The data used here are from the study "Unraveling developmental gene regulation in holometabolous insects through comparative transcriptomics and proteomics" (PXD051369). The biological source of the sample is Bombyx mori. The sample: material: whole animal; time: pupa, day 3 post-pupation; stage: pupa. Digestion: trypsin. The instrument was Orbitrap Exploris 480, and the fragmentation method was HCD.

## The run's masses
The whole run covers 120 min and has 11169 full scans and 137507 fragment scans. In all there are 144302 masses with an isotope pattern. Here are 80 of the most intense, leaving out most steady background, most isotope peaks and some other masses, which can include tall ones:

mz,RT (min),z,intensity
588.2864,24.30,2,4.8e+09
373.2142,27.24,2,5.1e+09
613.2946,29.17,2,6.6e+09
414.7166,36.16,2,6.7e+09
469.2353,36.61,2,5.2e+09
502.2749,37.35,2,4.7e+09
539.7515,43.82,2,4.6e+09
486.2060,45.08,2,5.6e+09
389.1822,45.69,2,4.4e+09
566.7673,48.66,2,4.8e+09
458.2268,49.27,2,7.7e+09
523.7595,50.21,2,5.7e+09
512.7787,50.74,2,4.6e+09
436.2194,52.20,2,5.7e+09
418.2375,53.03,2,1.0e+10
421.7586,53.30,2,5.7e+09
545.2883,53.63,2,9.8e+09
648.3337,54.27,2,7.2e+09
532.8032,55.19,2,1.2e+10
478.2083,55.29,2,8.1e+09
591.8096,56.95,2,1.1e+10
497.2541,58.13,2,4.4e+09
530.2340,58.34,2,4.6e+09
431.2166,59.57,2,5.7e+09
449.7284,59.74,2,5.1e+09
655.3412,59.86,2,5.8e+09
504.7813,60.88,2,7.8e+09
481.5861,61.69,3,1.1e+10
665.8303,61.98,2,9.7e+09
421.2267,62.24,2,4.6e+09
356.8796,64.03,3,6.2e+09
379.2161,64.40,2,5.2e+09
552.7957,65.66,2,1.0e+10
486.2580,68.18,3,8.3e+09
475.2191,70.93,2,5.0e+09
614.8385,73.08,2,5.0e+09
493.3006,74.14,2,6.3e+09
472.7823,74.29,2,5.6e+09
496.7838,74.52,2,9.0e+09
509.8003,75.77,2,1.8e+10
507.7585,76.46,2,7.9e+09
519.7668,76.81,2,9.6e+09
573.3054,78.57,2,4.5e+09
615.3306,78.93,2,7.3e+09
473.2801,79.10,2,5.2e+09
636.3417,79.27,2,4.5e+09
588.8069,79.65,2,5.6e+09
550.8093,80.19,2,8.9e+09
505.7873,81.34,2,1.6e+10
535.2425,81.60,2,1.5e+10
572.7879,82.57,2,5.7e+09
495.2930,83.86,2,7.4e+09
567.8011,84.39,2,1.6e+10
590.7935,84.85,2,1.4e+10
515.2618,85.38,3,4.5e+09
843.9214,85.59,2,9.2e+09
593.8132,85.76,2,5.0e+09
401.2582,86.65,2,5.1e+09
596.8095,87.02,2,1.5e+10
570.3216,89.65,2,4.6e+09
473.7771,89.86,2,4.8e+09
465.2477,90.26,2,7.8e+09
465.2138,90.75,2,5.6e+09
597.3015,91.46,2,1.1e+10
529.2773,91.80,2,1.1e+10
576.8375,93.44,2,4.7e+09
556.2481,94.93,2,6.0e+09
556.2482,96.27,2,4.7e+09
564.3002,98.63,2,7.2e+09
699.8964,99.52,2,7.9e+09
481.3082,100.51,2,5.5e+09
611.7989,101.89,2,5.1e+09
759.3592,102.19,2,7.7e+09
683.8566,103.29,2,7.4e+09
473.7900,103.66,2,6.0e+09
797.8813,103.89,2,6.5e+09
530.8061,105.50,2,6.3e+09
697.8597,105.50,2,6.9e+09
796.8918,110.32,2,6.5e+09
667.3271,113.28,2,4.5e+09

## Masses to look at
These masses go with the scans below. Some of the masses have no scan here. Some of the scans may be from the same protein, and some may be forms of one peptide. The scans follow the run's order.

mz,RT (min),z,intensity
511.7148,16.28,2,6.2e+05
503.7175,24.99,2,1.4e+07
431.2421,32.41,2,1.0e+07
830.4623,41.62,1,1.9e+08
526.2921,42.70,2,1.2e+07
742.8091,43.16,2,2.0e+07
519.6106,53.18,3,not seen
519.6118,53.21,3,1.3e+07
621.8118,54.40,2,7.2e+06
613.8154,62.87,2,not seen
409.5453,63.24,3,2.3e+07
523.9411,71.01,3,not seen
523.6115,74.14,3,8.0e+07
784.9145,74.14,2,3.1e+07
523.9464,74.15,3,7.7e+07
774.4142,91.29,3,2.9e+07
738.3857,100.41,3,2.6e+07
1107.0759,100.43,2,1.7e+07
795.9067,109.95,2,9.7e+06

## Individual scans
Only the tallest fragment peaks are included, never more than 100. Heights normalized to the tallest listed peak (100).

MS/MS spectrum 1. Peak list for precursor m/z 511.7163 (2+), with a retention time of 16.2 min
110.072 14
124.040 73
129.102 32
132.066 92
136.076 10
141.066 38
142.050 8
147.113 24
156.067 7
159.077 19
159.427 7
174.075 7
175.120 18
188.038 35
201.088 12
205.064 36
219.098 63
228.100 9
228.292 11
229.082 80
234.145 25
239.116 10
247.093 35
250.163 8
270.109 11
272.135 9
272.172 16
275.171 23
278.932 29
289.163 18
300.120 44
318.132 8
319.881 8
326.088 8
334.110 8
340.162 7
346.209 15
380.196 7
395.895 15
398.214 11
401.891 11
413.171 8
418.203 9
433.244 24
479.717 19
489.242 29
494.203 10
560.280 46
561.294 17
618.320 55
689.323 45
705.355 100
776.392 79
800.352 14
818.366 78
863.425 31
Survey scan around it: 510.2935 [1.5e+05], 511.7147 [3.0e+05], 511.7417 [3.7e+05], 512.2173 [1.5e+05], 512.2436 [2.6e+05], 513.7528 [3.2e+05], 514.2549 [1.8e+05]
Matches:
1. GM[Oxidation]EEAAENR, probability 99%
From: Vinculin (A0A8R2M8N6)
Peak identities: y1 175.12, y2 289.16, y3 418.20, y4 489.24, y5 560.28, y6 689.32, y7 818.37, b2 205.06, b3 334.11, y2-17 272.14, y7-18 800.35, b2-64 141.07, b3-64 270.11, parent-64^2 479.72

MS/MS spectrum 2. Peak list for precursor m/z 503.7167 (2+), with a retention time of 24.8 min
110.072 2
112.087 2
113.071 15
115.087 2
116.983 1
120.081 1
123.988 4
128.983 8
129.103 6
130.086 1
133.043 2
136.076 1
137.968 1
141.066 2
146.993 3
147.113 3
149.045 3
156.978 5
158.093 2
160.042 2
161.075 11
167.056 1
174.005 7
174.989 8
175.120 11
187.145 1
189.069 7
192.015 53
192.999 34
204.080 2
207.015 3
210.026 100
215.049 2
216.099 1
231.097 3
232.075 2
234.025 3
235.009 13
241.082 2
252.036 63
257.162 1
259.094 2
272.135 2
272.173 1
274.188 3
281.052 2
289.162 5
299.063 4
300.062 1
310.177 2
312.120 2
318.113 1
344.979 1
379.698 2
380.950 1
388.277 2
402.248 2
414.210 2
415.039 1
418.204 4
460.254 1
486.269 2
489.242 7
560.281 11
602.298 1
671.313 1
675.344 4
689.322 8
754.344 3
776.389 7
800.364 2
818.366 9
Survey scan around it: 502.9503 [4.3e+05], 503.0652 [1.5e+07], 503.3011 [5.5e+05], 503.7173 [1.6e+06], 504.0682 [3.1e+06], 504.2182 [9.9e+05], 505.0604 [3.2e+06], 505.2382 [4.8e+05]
Compared with scan 1, this peptide measures about 16.00 Da lighter. Shared peaks include scan 1's y1, y2, y3, y4, y5, y6 and y7. Shifted by that mass: that scan's b2 to 189.07, b3 to 318.11.
Matches:
1. GMEEAAENR, probability 99%
From: Vinculin (A0A8R2M8N6)
Peak identities: y1 175.12, y2 289.16, y3 418.20, y4 489.24, y5 560.28, y6 689.32, y7 818.37, b2 189.07, b3 318.11, y1-17 158.09, y2-17 272.14, y6-18 671.31, a2 161.08, immonium R-17 112.09

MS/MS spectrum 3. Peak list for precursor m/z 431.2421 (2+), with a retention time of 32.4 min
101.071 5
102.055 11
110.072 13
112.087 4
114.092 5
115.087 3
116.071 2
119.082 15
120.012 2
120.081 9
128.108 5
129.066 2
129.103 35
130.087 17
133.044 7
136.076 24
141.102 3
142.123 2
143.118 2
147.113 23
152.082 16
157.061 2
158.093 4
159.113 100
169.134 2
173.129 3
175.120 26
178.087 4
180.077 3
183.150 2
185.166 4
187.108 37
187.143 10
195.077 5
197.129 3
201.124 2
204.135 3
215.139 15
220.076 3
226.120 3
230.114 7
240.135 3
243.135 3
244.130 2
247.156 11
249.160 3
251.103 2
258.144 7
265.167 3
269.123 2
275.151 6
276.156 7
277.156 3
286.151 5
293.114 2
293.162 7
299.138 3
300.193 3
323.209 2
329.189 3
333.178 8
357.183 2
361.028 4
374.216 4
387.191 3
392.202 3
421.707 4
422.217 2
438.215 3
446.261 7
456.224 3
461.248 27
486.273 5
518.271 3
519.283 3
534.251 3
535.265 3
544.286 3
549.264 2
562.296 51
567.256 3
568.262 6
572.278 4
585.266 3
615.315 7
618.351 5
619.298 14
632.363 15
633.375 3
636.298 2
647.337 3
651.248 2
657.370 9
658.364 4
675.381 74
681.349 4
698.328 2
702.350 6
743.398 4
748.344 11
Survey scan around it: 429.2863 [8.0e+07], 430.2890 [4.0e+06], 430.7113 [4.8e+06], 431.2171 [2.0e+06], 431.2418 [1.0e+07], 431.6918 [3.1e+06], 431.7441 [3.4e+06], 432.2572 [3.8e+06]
Matches:
1. SVLTSAQR, probability 80%
From: Vinculin (A0A8R2M8N6), if the peptide is right
Peak identities: y1 175.12, y3 374.22, y4 461.25, y5 562.30, y6 675.38, b2 187.11, b3 300.19, y1-17 158.09, y2-17 286.15, y5-18 544.29, y6-18 657.37, y6-18^2 329.19, a2 159.11, internal LT-28 187.14, internal LT-18 197.13, internal LT 215.14, immonium Q 101.07, immonium R-17 112.09

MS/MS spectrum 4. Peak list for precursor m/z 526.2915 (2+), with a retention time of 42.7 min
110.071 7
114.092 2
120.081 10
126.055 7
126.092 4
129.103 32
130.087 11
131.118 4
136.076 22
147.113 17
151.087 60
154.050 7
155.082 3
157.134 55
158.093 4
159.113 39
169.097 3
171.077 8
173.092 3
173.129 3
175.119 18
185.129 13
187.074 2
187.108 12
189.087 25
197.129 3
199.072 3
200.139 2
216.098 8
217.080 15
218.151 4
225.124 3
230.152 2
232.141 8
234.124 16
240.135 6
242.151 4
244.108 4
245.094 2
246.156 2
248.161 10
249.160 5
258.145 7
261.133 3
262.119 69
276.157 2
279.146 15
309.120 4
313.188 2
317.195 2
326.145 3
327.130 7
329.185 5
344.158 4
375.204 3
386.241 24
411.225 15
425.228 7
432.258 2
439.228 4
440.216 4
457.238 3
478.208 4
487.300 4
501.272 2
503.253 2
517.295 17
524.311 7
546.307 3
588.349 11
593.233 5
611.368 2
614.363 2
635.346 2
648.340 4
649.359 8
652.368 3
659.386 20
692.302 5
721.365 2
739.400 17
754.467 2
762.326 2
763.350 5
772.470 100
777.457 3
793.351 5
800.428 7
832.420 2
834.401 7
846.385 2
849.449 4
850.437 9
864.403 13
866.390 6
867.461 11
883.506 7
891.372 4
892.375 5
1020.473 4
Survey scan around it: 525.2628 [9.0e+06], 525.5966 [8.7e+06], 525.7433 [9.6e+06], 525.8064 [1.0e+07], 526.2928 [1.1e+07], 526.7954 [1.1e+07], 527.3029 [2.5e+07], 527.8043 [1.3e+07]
Matches:
1. ALQSQIYTK, probability 99%
From: Vinculin (A0A8R2M8N6)
Peak identities: y1 147.11, y2 248.16, y3 411.23, y4 524.31, y5 652.37, y6 739.40, y7 867.46, b2 185.13, b3 313.19, y1-18 129.10, y1-17 130.09, y2-18 230.15, y5-17 635.35, y7-18 849.45, y7-17 850.44, y7-18^2 425.23, a2 157.13, internal QSQ-18 326.15, internal LQS 329.19, internal QSQ 344.16, immonium Y 136.08

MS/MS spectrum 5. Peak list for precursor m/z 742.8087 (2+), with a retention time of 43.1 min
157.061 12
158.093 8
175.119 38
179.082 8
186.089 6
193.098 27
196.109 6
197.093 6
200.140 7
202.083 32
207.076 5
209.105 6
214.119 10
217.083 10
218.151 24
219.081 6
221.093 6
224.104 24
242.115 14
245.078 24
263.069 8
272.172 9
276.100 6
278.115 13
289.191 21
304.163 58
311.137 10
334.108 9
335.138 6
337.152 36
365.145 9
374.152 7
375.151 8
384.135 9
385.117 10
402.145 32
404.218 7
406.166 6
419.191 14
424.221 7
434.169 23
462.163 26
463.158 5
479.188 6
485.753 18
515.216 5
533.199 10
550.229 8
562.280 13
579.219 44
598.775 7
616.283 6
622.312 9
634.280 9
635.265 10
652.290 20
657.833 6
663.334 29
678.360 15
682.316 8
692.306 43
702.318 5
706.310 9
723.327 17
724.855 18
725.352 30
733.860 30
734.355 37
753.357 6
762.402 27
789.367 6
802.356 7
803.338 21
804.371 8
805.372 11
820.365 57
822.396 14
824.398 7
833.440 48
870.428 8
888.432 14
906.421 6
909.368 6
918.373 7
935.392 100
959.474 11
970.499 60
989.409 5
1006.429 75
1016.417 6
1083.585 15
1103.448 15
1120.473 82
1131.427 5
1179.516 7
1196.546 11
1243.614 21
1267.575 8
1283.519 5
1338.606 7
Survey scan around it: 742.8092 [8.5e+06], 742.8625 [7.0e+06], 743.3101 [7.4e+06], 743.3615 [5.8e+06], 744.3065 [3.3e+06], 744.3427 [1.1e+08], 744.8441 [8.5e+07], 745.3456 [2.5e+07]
Matches:
1. SGGYNADQLC[Carbamidomethyl]DER, probability 99%
From: Vinculin (A0A8R2M8N6)
Peak identities: y1 175.12, y2 304.16, y3 419.19, y4 579.22, y5 692.31, y6 820.37, y7 935.39, y8 1006.43, y9 1120.47, b3 202.08, b4 365.15, b5 479.19, b6 550.23, y1-17 158.09, y6-18 802.36, y6-17 803.34, y7-17 918.37, y8-17 989.41, y9-17 1103.45, b5-17 462.16, b6-17 533.20, a4 337.15, internal GGY 278.12, internal GYN 335.14

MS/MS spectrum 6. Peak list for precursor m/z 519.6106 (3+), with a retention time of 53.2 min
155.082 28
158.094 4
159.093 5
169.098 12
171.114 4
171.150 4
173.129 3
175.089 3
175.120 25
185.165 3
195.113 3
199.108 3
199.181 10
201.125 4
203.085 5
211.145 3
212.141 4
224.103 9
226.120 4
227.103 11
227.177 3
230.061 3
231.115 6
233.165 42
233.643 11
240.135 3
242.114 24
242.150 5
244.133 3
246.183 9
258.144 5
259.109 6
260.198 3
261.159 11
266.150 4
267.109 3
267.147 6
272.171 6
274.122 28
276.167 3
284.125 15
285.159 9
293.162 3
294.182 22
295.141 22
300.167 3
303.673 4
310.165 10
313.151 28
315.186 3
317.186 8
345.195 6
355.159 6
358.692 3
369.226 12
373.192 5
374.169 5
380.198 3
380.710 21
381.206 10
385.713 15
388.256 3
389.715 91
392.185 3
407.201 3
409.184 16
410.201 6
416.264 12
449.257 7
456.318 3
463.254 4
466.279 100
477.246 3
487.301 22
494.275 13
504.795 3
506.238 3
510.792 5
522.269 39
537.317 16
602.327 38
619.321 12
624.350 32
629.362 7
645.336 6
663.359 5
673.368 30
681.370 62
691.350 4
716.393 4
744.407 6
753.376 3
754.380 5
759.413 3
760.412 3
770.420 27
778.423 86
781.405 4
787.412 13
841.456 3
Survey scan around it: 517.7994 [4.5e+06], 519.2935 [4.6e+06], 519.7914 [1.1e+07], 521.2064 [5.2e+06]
Matches:
1. AAEHLPPAPADAVAAR, probability 99%
From: Vinculin (A0A8R2M8N6)
Peak identities: y1 175.12, y4 416.26, y5 487.30, y6 602.33, y7 673.37, y8 770.42, y8^2 385.71, y9 841.46, b4 409.18, b5 522.27, b6 619.32, b6^2 310.17, b7^2 358.69, b8 787.41, y1-17 158.09, y3-17 300.17, a3 244.13, a5 494.28, a8 759.41, internal APA 240.14, internal AVA 242.15, internal PPA 266.15, internal PAD 284.13, internal EHLP 477.25
Likely also present: LFPGSAPPPR, charge 2, m/z 519.79; its peaks: b2 261.16, y2 272.17, y3 369.23, y4 466.28, y5 537.32, y6 624.35, y7 681.37, y8 778.42

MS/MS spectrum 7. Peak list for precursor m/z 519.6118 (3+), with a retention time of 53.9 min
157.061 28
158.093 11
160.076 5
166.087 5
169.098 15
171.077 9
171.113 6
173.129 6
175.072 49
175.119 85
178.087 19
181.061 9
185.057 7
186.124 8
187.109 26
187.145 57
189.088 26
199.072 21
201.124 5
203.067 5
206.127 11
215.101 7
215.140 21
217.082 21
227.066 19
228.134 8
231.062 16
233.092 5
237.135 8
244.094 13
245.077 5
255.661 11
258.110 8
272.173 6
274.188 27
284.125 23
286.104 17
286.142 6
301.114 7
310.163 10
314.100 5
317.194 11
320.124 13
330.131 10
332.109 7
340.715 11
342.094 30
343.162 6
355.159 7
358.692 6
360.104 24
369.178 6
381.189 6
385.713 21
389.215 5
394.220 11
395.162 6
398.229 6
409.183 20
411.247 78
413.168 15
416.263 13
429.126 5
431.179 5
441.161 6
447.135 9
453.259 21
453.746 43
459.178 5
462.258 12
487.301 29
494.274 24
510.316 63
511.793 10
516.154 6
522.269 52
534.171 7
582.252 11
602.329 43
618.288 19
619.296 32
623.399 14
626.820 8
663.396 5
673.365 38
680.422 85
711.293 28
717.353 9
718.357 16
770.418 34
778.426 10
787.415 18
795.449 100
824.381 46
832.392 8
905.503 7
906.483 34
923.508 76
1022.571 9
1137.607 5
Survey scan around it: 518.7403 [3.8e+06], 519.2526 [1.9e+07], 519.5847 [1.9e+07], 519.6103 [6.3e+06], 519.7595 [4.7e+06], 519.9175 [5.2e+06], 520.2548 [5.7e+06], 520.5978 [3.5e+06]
Same precursor as scan 6. Recurring here: scan 6's b8, y1, y4, y5, y6, y7, y8 and y8^2.
Matches:
1. AAEHLPPAPADAVAAR, probability 99%
From: Vinculin (A0A8R2M8N6)
Peak identities: y1 175.12, y3 317.19, y4 416.26, y5 487.30, y6 602.33, y7 673.37, y8 770.42, y8^2 385.71, b4 409.18, b5 522.27, b6^2 310.16, b7^2 358.69, b8 787.42, y1-17 158.09, a4 381.19, a5 494.27, internal ADA 258.11, internal PAD 284.13, internal DAV 286.14
Likely also present: SSEDDVQDGLVHVR, charge 3, m/z 519.25; its peaks: b2 175.07, y2 274.19, y3 411.25, y4 510.32, b5 534.17, y5 623.40, y6 680.42, y7 795.45, y8 923.51, y10 1137.61

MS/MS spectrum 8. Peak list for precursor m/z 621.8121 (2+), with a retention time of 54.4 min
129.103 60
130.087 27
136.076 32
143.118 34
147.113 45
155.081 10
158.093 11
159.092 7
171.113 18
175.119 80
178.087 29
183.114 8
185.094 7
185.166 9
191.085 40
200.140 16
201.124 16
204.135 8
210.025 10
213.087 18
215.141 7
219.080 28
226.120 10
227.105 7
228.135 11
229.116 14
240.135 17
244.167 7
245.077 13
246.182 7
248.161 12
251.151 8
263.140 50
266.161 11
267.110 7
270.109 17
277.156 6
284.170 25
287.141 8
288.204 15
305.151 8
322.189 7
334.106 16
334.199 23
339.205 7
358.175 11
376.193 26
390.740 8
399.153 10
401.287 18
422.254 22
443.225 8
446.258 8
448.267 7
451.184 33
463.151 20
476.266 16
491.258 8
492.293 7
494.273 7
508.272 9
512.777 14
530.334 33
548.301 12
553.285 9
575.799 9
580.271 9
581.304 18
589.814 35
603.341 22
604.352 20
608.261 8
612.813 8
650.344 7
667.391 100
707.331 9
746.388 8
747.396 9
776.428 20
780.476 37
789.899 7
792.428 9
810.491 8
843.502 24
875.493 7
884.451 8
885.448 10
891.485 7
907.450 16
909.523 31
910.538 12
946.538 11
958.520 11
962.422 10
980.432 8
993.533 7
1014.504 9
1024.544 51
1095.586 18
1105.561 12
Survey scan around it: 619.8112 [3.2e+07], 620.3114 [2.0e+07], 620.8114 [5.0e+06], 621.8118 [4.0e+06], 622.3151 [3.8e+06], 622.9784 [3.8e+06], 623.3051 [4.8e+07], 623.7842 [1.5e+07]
Matches:
1. M[Oxidation]ADEIHEIIR, probability 99%
From: Vinculin (A0A8R2M8N6)
Peak identities: y1 175.12, y2 288.20, y3 401.29, y4 530.33, y5 667.39, y5^2 334.20, y6 780.48, y6^2 390.74, y7 909.52, y8 1024.54, y8^2 512.78, y9 1095.59, b2 219.08, b3 334.11, b4 463.15, y1-17 158.09, y7-18^2 446.26, b2-64 155.08, b3-64 270.11, b4-64 399.15, a2 191.09, parent-64^2 589.81, parent-18^2 612.81

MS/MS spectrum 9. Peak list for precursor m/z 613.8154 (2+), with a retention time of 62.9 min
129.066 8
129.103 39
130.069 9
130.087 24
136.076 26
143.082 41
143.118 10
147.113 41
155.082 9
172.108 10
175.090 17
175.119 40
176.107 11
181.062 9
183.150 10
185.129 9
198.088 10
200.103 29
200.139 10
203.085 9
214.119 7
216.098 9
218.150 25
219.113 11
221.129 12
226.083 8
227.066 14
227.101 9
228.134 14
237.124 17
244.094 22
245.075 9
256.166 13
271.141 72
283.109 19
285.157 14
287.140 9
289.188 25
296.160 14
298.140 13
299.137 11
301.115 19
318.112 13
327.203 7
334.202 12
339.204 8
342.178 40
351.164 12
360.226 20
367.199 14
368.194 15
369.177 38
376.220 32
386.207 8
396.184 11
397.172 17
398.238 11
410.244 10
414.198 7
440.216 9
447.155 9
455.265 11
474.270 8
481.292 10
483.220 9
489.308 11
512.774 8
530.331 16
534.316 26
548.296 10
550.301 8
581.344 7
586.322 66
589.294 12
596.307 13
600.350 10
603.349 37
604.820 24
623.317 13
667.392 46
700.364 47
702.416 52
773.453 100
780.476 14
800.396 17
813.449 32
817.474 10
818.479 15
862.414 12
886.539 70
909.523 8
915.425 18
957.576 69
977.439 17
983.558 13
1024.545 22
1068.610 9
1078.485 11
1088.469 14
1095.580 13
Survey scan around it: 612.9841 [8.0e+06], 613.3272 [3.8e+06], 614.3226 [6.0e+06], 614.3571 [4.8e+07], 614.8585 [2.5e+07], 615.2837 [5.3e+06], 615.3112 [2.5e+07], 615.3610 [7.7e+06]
Against scan 8, the neutral mass is about 15.99 Da lighter. Shared peaks include that scan's y4, y5, y5^2, y6, y7, y8, y8^2 and y9. Shifted by that mass: that scan's b2 to 203.09, b3 to 318.11, b4 to 447.16.
Matches:
1. MADEIHEIIR, probability 90%
From: Vinculin (A0A8R2M8N6)
Peak identities: y1 175.12, y4 530.33, y5 667.39, y5^2 334.20, y6 780.48, y7 909.52, y7^2 455.27, y8 1024.55, y8^2 512.77, y9 1095.58, y9^2 548.30, b2 203.09, b3 318.11, b4 447.16, a2 175.09
Likely also present: AAQALAVNISAAK, charge 2, m/z 614.36; its peaks: b2 143.08, y1 147.11, y2 218.15, b3 271.14, y3 289.19, b4 342.18, y4 376.22, y5 489.31, y6 603.35, y7 702.42, y8 773.45, y9 886.54, y10 957.58

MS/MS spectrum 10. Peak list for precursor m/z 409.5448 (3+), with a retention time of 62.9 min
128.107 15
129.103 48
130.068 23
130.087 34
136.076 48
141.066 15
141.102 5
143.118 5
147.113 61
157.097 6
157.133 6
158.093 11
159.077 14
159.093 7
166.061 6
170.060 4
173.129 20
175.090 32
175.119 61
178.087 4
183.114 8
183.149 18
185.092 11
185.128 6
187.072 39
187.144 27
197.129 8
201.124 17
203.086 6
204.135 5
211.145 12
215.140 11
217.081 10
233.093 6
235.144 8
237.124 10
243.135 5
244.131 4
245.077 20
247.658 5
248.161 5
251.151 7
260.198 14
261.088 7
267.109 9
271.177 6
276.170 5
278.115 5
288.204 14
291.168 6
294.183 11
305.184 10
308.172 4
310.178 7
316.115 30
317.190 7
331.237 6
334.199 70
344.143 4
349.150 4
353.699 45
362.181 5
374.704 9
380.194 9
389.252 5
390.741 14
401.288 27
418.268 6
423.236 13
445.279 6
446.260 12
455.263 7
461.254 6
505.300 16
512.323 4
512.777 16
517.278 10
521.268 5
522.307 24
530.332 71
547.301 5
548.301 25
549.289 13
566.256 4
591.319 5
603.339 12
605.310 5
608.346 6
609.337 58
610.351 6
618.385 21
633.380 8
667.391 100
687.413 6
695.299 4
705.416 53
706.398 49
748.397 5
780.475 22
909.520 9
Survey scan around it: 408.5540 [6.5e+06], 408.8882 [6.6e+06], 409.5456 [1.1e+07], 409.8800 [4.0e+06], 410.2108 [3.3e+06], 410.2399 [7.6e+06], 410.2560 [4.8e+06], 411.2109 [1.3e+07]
Same neutral mass as scan 9, in a different charge state and at about the same time. The peaks in common include that scan's y4, y5, y5^2, y6, y7, y7^2, y8^2 and y9^2.
Matches:
1. MADEIHEIIR, probability 99%
From: Vinculin (A0A8R2M8N6)
Peak identities: y1 175.12, y2 288.20, y3 401.29, y4 530.33, y5 667.39, y5^2 334.20, y6 780.48, y6^2 390.74, y7 909.52, y7^2 455.26, y8^2 512.78, y9^2 548.30, b2 203.09, b6^2 349.15, y1-17 158.09, y2-17 271.18, y4-18 512.32, y7-18^2 446.26, a2 175.09, internal ADE 316.12, internal EIH-18 362.18, internal EIH 380.19

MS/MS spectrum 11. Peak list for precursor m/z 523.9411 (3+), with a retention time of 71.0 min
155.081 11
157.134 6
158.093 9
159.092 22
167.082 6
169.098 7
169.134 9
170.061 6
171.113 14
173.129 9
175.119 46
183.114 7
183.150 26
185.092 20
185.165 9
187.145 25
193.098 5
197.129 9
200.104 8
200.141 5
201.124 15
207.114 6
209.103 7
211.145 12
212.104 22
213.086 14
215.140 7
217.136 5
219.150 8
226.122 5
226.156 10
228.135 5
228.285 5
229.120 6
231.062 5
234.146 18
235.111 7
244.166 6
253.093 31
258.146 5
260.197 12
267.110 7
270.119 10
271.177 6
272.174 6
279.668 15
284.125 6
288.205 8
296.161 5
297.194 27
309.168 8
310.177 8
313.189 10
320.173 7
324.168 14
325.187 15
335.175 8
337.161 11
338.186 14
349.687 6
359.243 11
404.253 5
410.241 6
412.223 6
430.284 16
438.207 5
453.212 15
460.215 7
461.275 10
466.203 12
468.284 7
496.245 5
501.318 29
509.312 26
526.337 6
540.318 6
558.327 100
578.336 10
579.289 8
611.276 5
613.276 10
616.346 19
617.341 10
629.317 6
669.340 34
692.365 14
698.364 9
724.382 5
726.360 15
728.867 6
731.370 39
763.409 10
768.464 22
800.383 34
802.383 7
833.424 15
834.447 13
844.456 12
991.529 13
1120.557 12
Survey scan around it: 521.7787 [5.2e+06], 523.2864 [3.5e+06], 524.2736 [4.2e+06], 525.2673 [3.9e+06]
Matches:
1. IGAAHEFLN[Deamidated]DAAALR, probability 99%
From: Vinculin (A0A8R2M8N6)
Peak identities: y1 175.12, y2 288.21, y3 359.24, y4 430.28, y5 501.32, y6 616.35, y7 731.37, y8 844.46, y9 991.53, y10 1120.56, y11^2 629.32, y14^2 728.87, b2 171.11, b4 313.19, b6 579.29, b7 726.36, y1-17 158.09, y2-17 271.18, a7 698.36, internal GAA 200.10, internal GAAH 337.16

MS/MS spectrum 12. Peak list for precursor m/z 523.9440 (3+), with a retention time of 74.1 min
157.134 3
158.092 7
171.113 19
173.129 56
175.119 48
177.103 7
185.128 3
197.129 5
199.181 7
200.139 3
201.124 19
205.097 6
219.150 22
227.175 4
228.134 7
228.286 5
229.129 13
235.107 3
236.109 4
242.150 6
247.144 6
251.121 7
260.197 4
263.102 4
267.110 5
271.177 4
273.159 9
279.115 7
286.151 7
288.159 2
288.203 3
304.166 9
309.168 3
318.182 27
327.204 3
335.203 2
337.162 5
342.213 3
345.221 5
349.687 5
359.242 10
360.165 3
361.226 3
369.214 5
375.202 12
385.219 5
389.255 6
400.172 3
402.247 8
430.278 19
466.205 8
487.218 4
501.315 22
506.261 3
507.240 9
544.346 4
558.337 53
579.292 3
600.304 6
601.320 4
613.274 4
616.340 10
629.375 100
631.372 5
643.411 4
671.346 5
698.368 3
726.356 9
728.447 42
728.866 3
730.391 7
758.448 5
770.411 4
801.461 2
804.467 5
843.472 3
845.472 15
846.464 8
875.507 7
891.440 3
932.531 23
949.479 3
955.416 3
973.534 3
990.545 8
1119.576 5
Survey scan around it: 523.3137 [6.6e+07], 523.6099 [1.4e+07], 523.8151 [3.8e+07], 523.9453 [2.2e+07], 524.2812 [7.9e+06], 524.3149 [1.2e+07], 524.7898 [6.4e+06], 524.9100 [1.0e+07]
Matches:
1. IGAAHEFLNDAAALR at M+1, probability 99%
From: Vinculin (A0A8R2M8N6)
Peak identities: y1 175.12, y2 288.20, y3 359.24, y4 430.28, y5 501.32, y6 616.34, y7 730.39, y8 843.47, y9 990.55, y10 1119.58, b2 171.11, b3 242.15, b6 579.29, b7 726.36, y1-17 158.09, y2-17 271.18, y3-17 342.21, a7 698.37, internal AAAL 327.20, internal GAAH 337.16, internal FLN 375.20

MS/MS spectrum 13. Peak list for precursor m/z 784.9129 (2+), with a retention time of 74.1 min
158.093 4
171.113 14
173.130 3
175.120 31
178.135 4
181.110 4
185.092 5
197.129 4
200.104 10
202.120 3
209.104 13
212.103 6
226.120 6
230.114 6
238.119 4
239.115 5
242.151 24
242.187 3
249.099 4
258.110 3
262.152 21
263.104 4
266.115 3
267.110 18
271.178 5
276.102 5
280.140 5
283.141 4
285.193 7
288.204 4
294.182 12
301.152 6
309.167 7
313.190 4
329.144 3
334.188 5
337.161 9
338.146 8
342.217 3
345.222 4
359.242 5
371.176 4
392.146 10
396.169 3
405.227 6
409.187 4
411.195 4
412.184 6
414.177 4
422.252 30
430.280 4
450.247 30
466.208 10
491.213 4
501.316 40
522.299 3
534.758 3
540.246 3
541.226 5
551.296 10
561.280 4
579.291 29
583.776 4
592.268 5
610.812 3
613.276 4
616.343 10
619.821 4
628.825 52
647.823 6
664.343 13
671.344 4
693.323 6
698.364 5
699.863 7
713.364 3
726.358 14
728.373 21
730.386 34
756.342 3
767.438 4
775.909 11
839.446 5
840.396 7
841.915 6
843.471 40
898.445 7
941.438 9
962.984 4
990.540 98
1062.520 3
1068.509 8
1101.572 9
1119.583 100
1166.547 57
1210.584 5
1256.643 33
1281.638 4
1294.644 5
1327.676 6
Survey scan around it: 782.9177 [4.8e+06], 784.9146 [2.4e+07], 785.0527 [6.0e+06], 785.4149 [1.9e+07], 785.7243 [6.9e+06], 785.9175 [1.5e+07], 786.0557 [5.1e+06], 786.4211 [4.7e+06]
Relative to scan 11, this peptide measures about 0.99 Da lighter. Recurring here: that scan's b6, b7, y1, y2, y3, y4, y5 and y6. Shifted by that mass, divided by the ion's charge: that scan's y7 to 730.39, y8 to 843.47, y9 to 990.54, y10 to 1119.58, y11^2 to 628.83.
Matches:
1. IGAAHEFLNDAAALR, probability 99%
From: Vinculin (A0A8R2M8N6)
Peak identities: y1 175.12, y2 288.20, y3 359.24, y4 430.28, y5 501.32, y6 616.34, y7 730.39, y8 843.47, y9 990.54, y10 1119.58, y11 1256.64, y11^2 628.83, y12 1327.68, y12^2 664.34, y13^2 699.86, y14^2 728.37, b2 171.11, b3 242.15, b4 313.19, b5 450.25, b6 579.29, b7 726.36, b8 839.45, b10 1068.51, b10^2 534.76, b12 1210.58, b13 1281.64, y1-17 158.09, y2-17 271.18, y3-17 342.22, y7-17 713.36, y10-18 1101.57, y11-18^2 619.82, b6-18 561.28, a4 285.19, a5 422.25, a6 551.30, a7 698.36, parent-18^2 775.91, internal AH-28 181.11, internal GAA 200.10, internal AH 209.10, internal HE-28 239.12, internal HE-18 249.10, internal DAA 258.11, internal HE 267.11, internal AAH 280.14, internal DAAA 329.14, internal GAAH 337.16, internal AHE 338.15, internal HEF-18 396.17, internal AAHE 409.19, internal HEF 414.18

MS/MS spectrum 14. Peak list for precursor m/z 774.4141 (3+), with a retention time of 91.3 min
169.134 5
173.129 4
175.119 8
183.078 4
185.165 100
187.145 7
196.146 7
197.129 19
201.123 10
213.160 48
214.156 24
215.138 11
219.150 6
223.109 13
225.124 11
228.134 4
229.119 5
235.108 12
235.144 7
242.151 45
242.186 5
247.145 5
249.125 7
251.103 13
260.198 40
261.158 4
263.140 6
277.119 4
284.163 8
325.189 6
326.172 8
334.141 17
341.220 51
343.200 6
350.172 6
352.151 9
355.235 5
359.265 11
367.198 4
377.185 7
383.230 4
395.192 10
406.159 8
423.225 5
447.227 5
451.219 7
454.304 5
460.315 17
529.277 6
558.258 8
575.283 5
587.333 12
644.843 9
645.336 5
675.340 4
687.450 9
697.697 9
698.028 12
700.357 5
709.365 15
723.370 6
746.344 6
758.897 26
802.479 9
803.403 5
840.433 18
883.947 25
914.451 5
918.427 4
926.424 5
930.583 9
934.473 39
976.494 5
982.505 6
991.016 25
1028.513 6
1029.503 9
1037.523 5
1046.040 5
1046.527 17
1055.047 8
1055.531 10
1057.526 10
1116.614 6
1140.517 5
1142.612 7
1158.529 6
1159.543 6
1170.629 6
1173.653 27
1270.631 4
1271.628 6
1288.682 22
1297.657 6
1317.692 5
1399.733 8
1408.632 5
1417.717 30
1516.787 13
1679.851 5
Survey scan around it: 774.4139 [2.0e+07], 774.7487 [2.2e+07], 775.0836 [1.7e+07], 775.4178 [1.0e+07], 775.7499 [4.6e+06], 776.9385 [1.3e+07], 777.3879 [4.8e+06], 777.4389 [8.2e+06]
Matches:
1. VLQLTSYVEDGGEKDNITVLK, probability 99%
From: Vinculin (A0A8R2M8N6)
Peak identities: y2 260.20, y3 359.27, y4 460.32, y6 687.45, y7 802.48, y10 1116.61, y11 1173.65, y11^2 587.33, y12 1288.68, y12^2 644.84, y13 1417.72, y13^2 709.37, y14 1516.79, y14^2 758.90, y15 1679.85, y15^2 840.43, y16^2 883.95, y17^2 934.47, y18^2 991.02, y19^2 1055.05, b2 213.16, b3 341.22, b4 454.30, y2-18 242.19, y13-18^2 700.36, y18-17^2 982.51, y19-18^2 1046.04, y19-17^2 1046.53, a2 185.17, internal TV-28 173.13, internal LT-28 187.15, internal LT-18 197.13, internal TV 201.12, internal LQ-28 214.16, internal LT 215.14, internal SY-28 223.11, internal NI 228.13, internal VE 229.12, internal YV-28 235.14, internal LQ 242.15, internal SY 251.10, internal YV 263.14, internal QLT-18 325.19, internal TSY-18 334.14, internal QLT 343.20, internal SYV 350.17, internal TSY 352.15, internal LQL 355.24, internal TSYV 451.22

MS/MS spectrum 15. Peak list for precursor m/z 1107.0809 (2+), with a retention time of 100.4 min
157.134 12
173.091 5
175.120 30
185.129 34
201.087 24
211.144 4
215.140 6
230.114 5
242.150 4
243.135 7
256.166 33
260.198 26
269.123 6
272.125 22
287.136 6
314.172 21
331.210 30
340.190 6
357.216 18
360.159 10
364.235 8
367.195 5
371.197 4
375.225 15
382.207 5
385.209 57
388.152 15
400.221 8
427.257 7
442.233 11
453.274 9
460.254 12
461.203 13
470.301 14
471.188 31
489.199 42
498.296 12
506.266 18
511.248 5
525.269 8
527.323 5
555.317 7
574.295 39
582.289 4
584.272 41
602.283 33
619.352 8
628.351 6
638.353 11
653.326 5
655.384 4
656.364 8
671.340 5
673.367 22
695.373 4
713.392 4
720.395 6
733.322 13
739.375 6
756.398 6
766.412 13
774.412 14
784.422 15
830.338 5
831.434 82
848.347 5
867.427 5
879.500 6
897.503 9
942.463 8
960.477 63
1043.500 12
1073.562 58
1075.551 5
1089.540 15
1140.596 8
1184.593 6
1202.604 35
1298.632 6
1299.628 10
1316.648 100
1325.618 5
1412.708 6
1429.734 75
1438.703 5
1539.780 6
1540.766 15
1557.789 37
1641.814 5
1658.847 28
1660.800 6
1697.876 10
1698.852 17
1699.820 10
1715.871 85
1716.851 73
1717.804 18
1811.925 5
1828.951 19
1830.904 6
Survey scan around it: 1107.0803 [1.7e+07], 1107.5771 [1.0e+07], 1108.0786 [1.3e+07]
Matches:
1. LAAELGTQLNELEGTVNEGVR, probability 99%
From: Vinculin (A0A8R2M8N6)
Peak identities: y1 175.12, y3 331.21, y4 460.25, y5 574.30, y6 673.37, y7 774.41, y8 831.43, y9 960.48, y10 1073.56, y11 1202.60, y12 1316.65, y13 1429.73, y14 1557.79, y15 1658.85, y16 1715.87, y17 1828.95, b2 185.13, b3 256.17, b4 385.21, b5 498.30, b6 555.32, b7 656.36, b8 784.42, b9 897.50, b11 1140.60, y7-18 756.40, y9-18 942.46, y11-18 1184.59, y12-18 1298.63, y12-17 1299.63, y13-17 1412.71, y14-18 1539.78, y15-17 1641.81, y17-17 1811.93, b4-18 367.20, b7-18 638.35, b8-18 766.41, b9-18 879.50, a2 157.13, a4 357.22, a5 470.30, a6 527.32, internal AE-28 173.09, internal AE 201.09, internal EL-28 215.14, internal TQ 230.11, internal QL 242.15, internal EL 243.14, internal GTQ-18 269.12, internal AAE 272.13, internal GTQ 287.14, internal AEL 314.17, internal AELG 371.20, internal LGTQ 400.22

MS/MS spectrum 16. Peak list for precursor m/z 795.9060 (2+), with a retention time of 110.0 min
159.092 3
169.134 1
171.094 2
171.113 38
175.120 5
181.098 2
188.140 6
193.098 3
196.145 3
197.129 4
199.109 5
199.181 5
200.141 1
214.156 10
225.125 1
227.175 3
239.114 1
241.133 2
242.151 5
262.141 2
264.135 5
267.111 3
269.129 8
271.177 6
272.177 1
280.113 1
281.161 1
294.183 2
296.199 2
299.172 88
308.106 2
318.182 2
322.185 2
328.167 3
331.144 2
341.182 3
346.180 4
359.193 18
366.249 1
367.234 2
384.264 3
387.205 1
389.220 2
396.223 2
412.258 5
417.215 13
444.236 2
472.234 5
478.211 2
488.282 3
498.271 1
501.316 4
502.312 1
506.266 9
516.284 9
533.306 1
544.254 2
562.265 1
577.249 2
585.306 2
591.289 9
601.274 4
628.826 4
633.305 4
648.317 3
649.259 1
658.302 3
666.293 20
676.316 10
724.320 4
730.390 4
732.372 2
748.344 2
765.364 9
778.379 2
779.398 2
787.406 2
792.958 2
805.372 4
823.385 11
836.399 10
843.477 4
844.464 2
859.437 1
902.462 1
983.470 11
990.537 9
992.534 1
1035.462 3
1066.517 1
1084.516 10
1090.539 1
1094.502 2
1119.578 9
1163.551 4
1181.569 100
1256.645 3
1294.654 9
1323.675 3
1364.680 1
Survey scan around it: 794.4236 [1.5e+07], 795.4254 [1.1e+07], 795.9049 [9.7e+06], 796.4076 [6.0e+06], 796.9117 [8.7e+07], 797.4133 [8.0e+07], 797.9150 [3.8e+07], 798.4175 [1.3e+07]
Matches: not identified

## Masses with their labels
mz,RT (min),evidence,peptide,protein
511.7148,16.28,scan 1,GM[Oxidation]EEAAENR,Vinculin (A0A8R2M8N6)
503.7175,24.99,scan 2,GMEEAAENR,Vinculin (A0A8R2M8N6)
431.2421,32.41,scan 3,SVLTSAQR (uncertain),"Vinculin (A0A8R2M8N6), if the peptide is right"
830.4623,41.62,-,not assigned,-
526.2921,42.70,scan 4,ALQSQIYTK,Vinculin (A0A8R2M8N6)
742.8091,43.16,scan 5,SGGYNADQLC[Carbamidomethyl]DER,Vinculin (A0A8R2M8N6)
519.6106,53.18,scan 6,AAEHLPPAPADAVAAR,Vinculin (A0A8R2M8N6)
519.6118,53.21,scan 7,AAEHLPPAPADAVAAR,Vinculin (A0A8R2M8N6)
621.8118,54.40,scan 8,M[Oxidation]ADEIHEIIR,Vinculin (A0A8R2M8N6)
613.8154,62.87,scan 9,MADEIHEIIR,Vinculin (A0A8R2M8N6)
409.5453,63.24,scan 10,MADEIHEIIR,Vinculin (A0A8R2M8N6)
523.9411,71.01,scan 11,IGAAHEFLN[Deamidated]DAAALR,Vinculin (A0A8R2M8N6)
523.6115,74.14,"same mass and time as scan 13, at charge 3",IGAAHEFLNDAAALR,Vinculin (A0A8R2M8N6)
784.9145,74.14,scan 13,IGAAHEFLNDAAALR,Vinculin (A0A8R2M8N6)
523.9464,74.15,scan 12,IGAAHEFLNDAAALR at M+1,Vinculin (A0A8R2M8N6)
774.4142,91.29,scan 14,VLQLTSYVEDGGEKDNITVLK,Vinculin (A0A8R2M8N6)
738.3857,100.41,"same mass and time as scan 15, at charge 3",LAAELGTQLNELEGTVNEGVR,Vinculin (A0A8R2M8N6)
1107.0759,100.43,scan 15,LAAELGTQLNELEGTVNEGVR,Vinculin (A0A8R2M8N6)
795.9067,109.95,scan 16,not assigned,-

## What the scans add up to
- Scans 1, 2, 4, 5, 6, 7, 8, 9, 10, 11, 12, 13, 14 and 15: 8 peptides of Vinculin (A0A8R2M8N6). These scans cover residues 221-229, 236-290, 308-323, 326-338 and 351-371 of its 965 residues. Scan 3 may belong here too.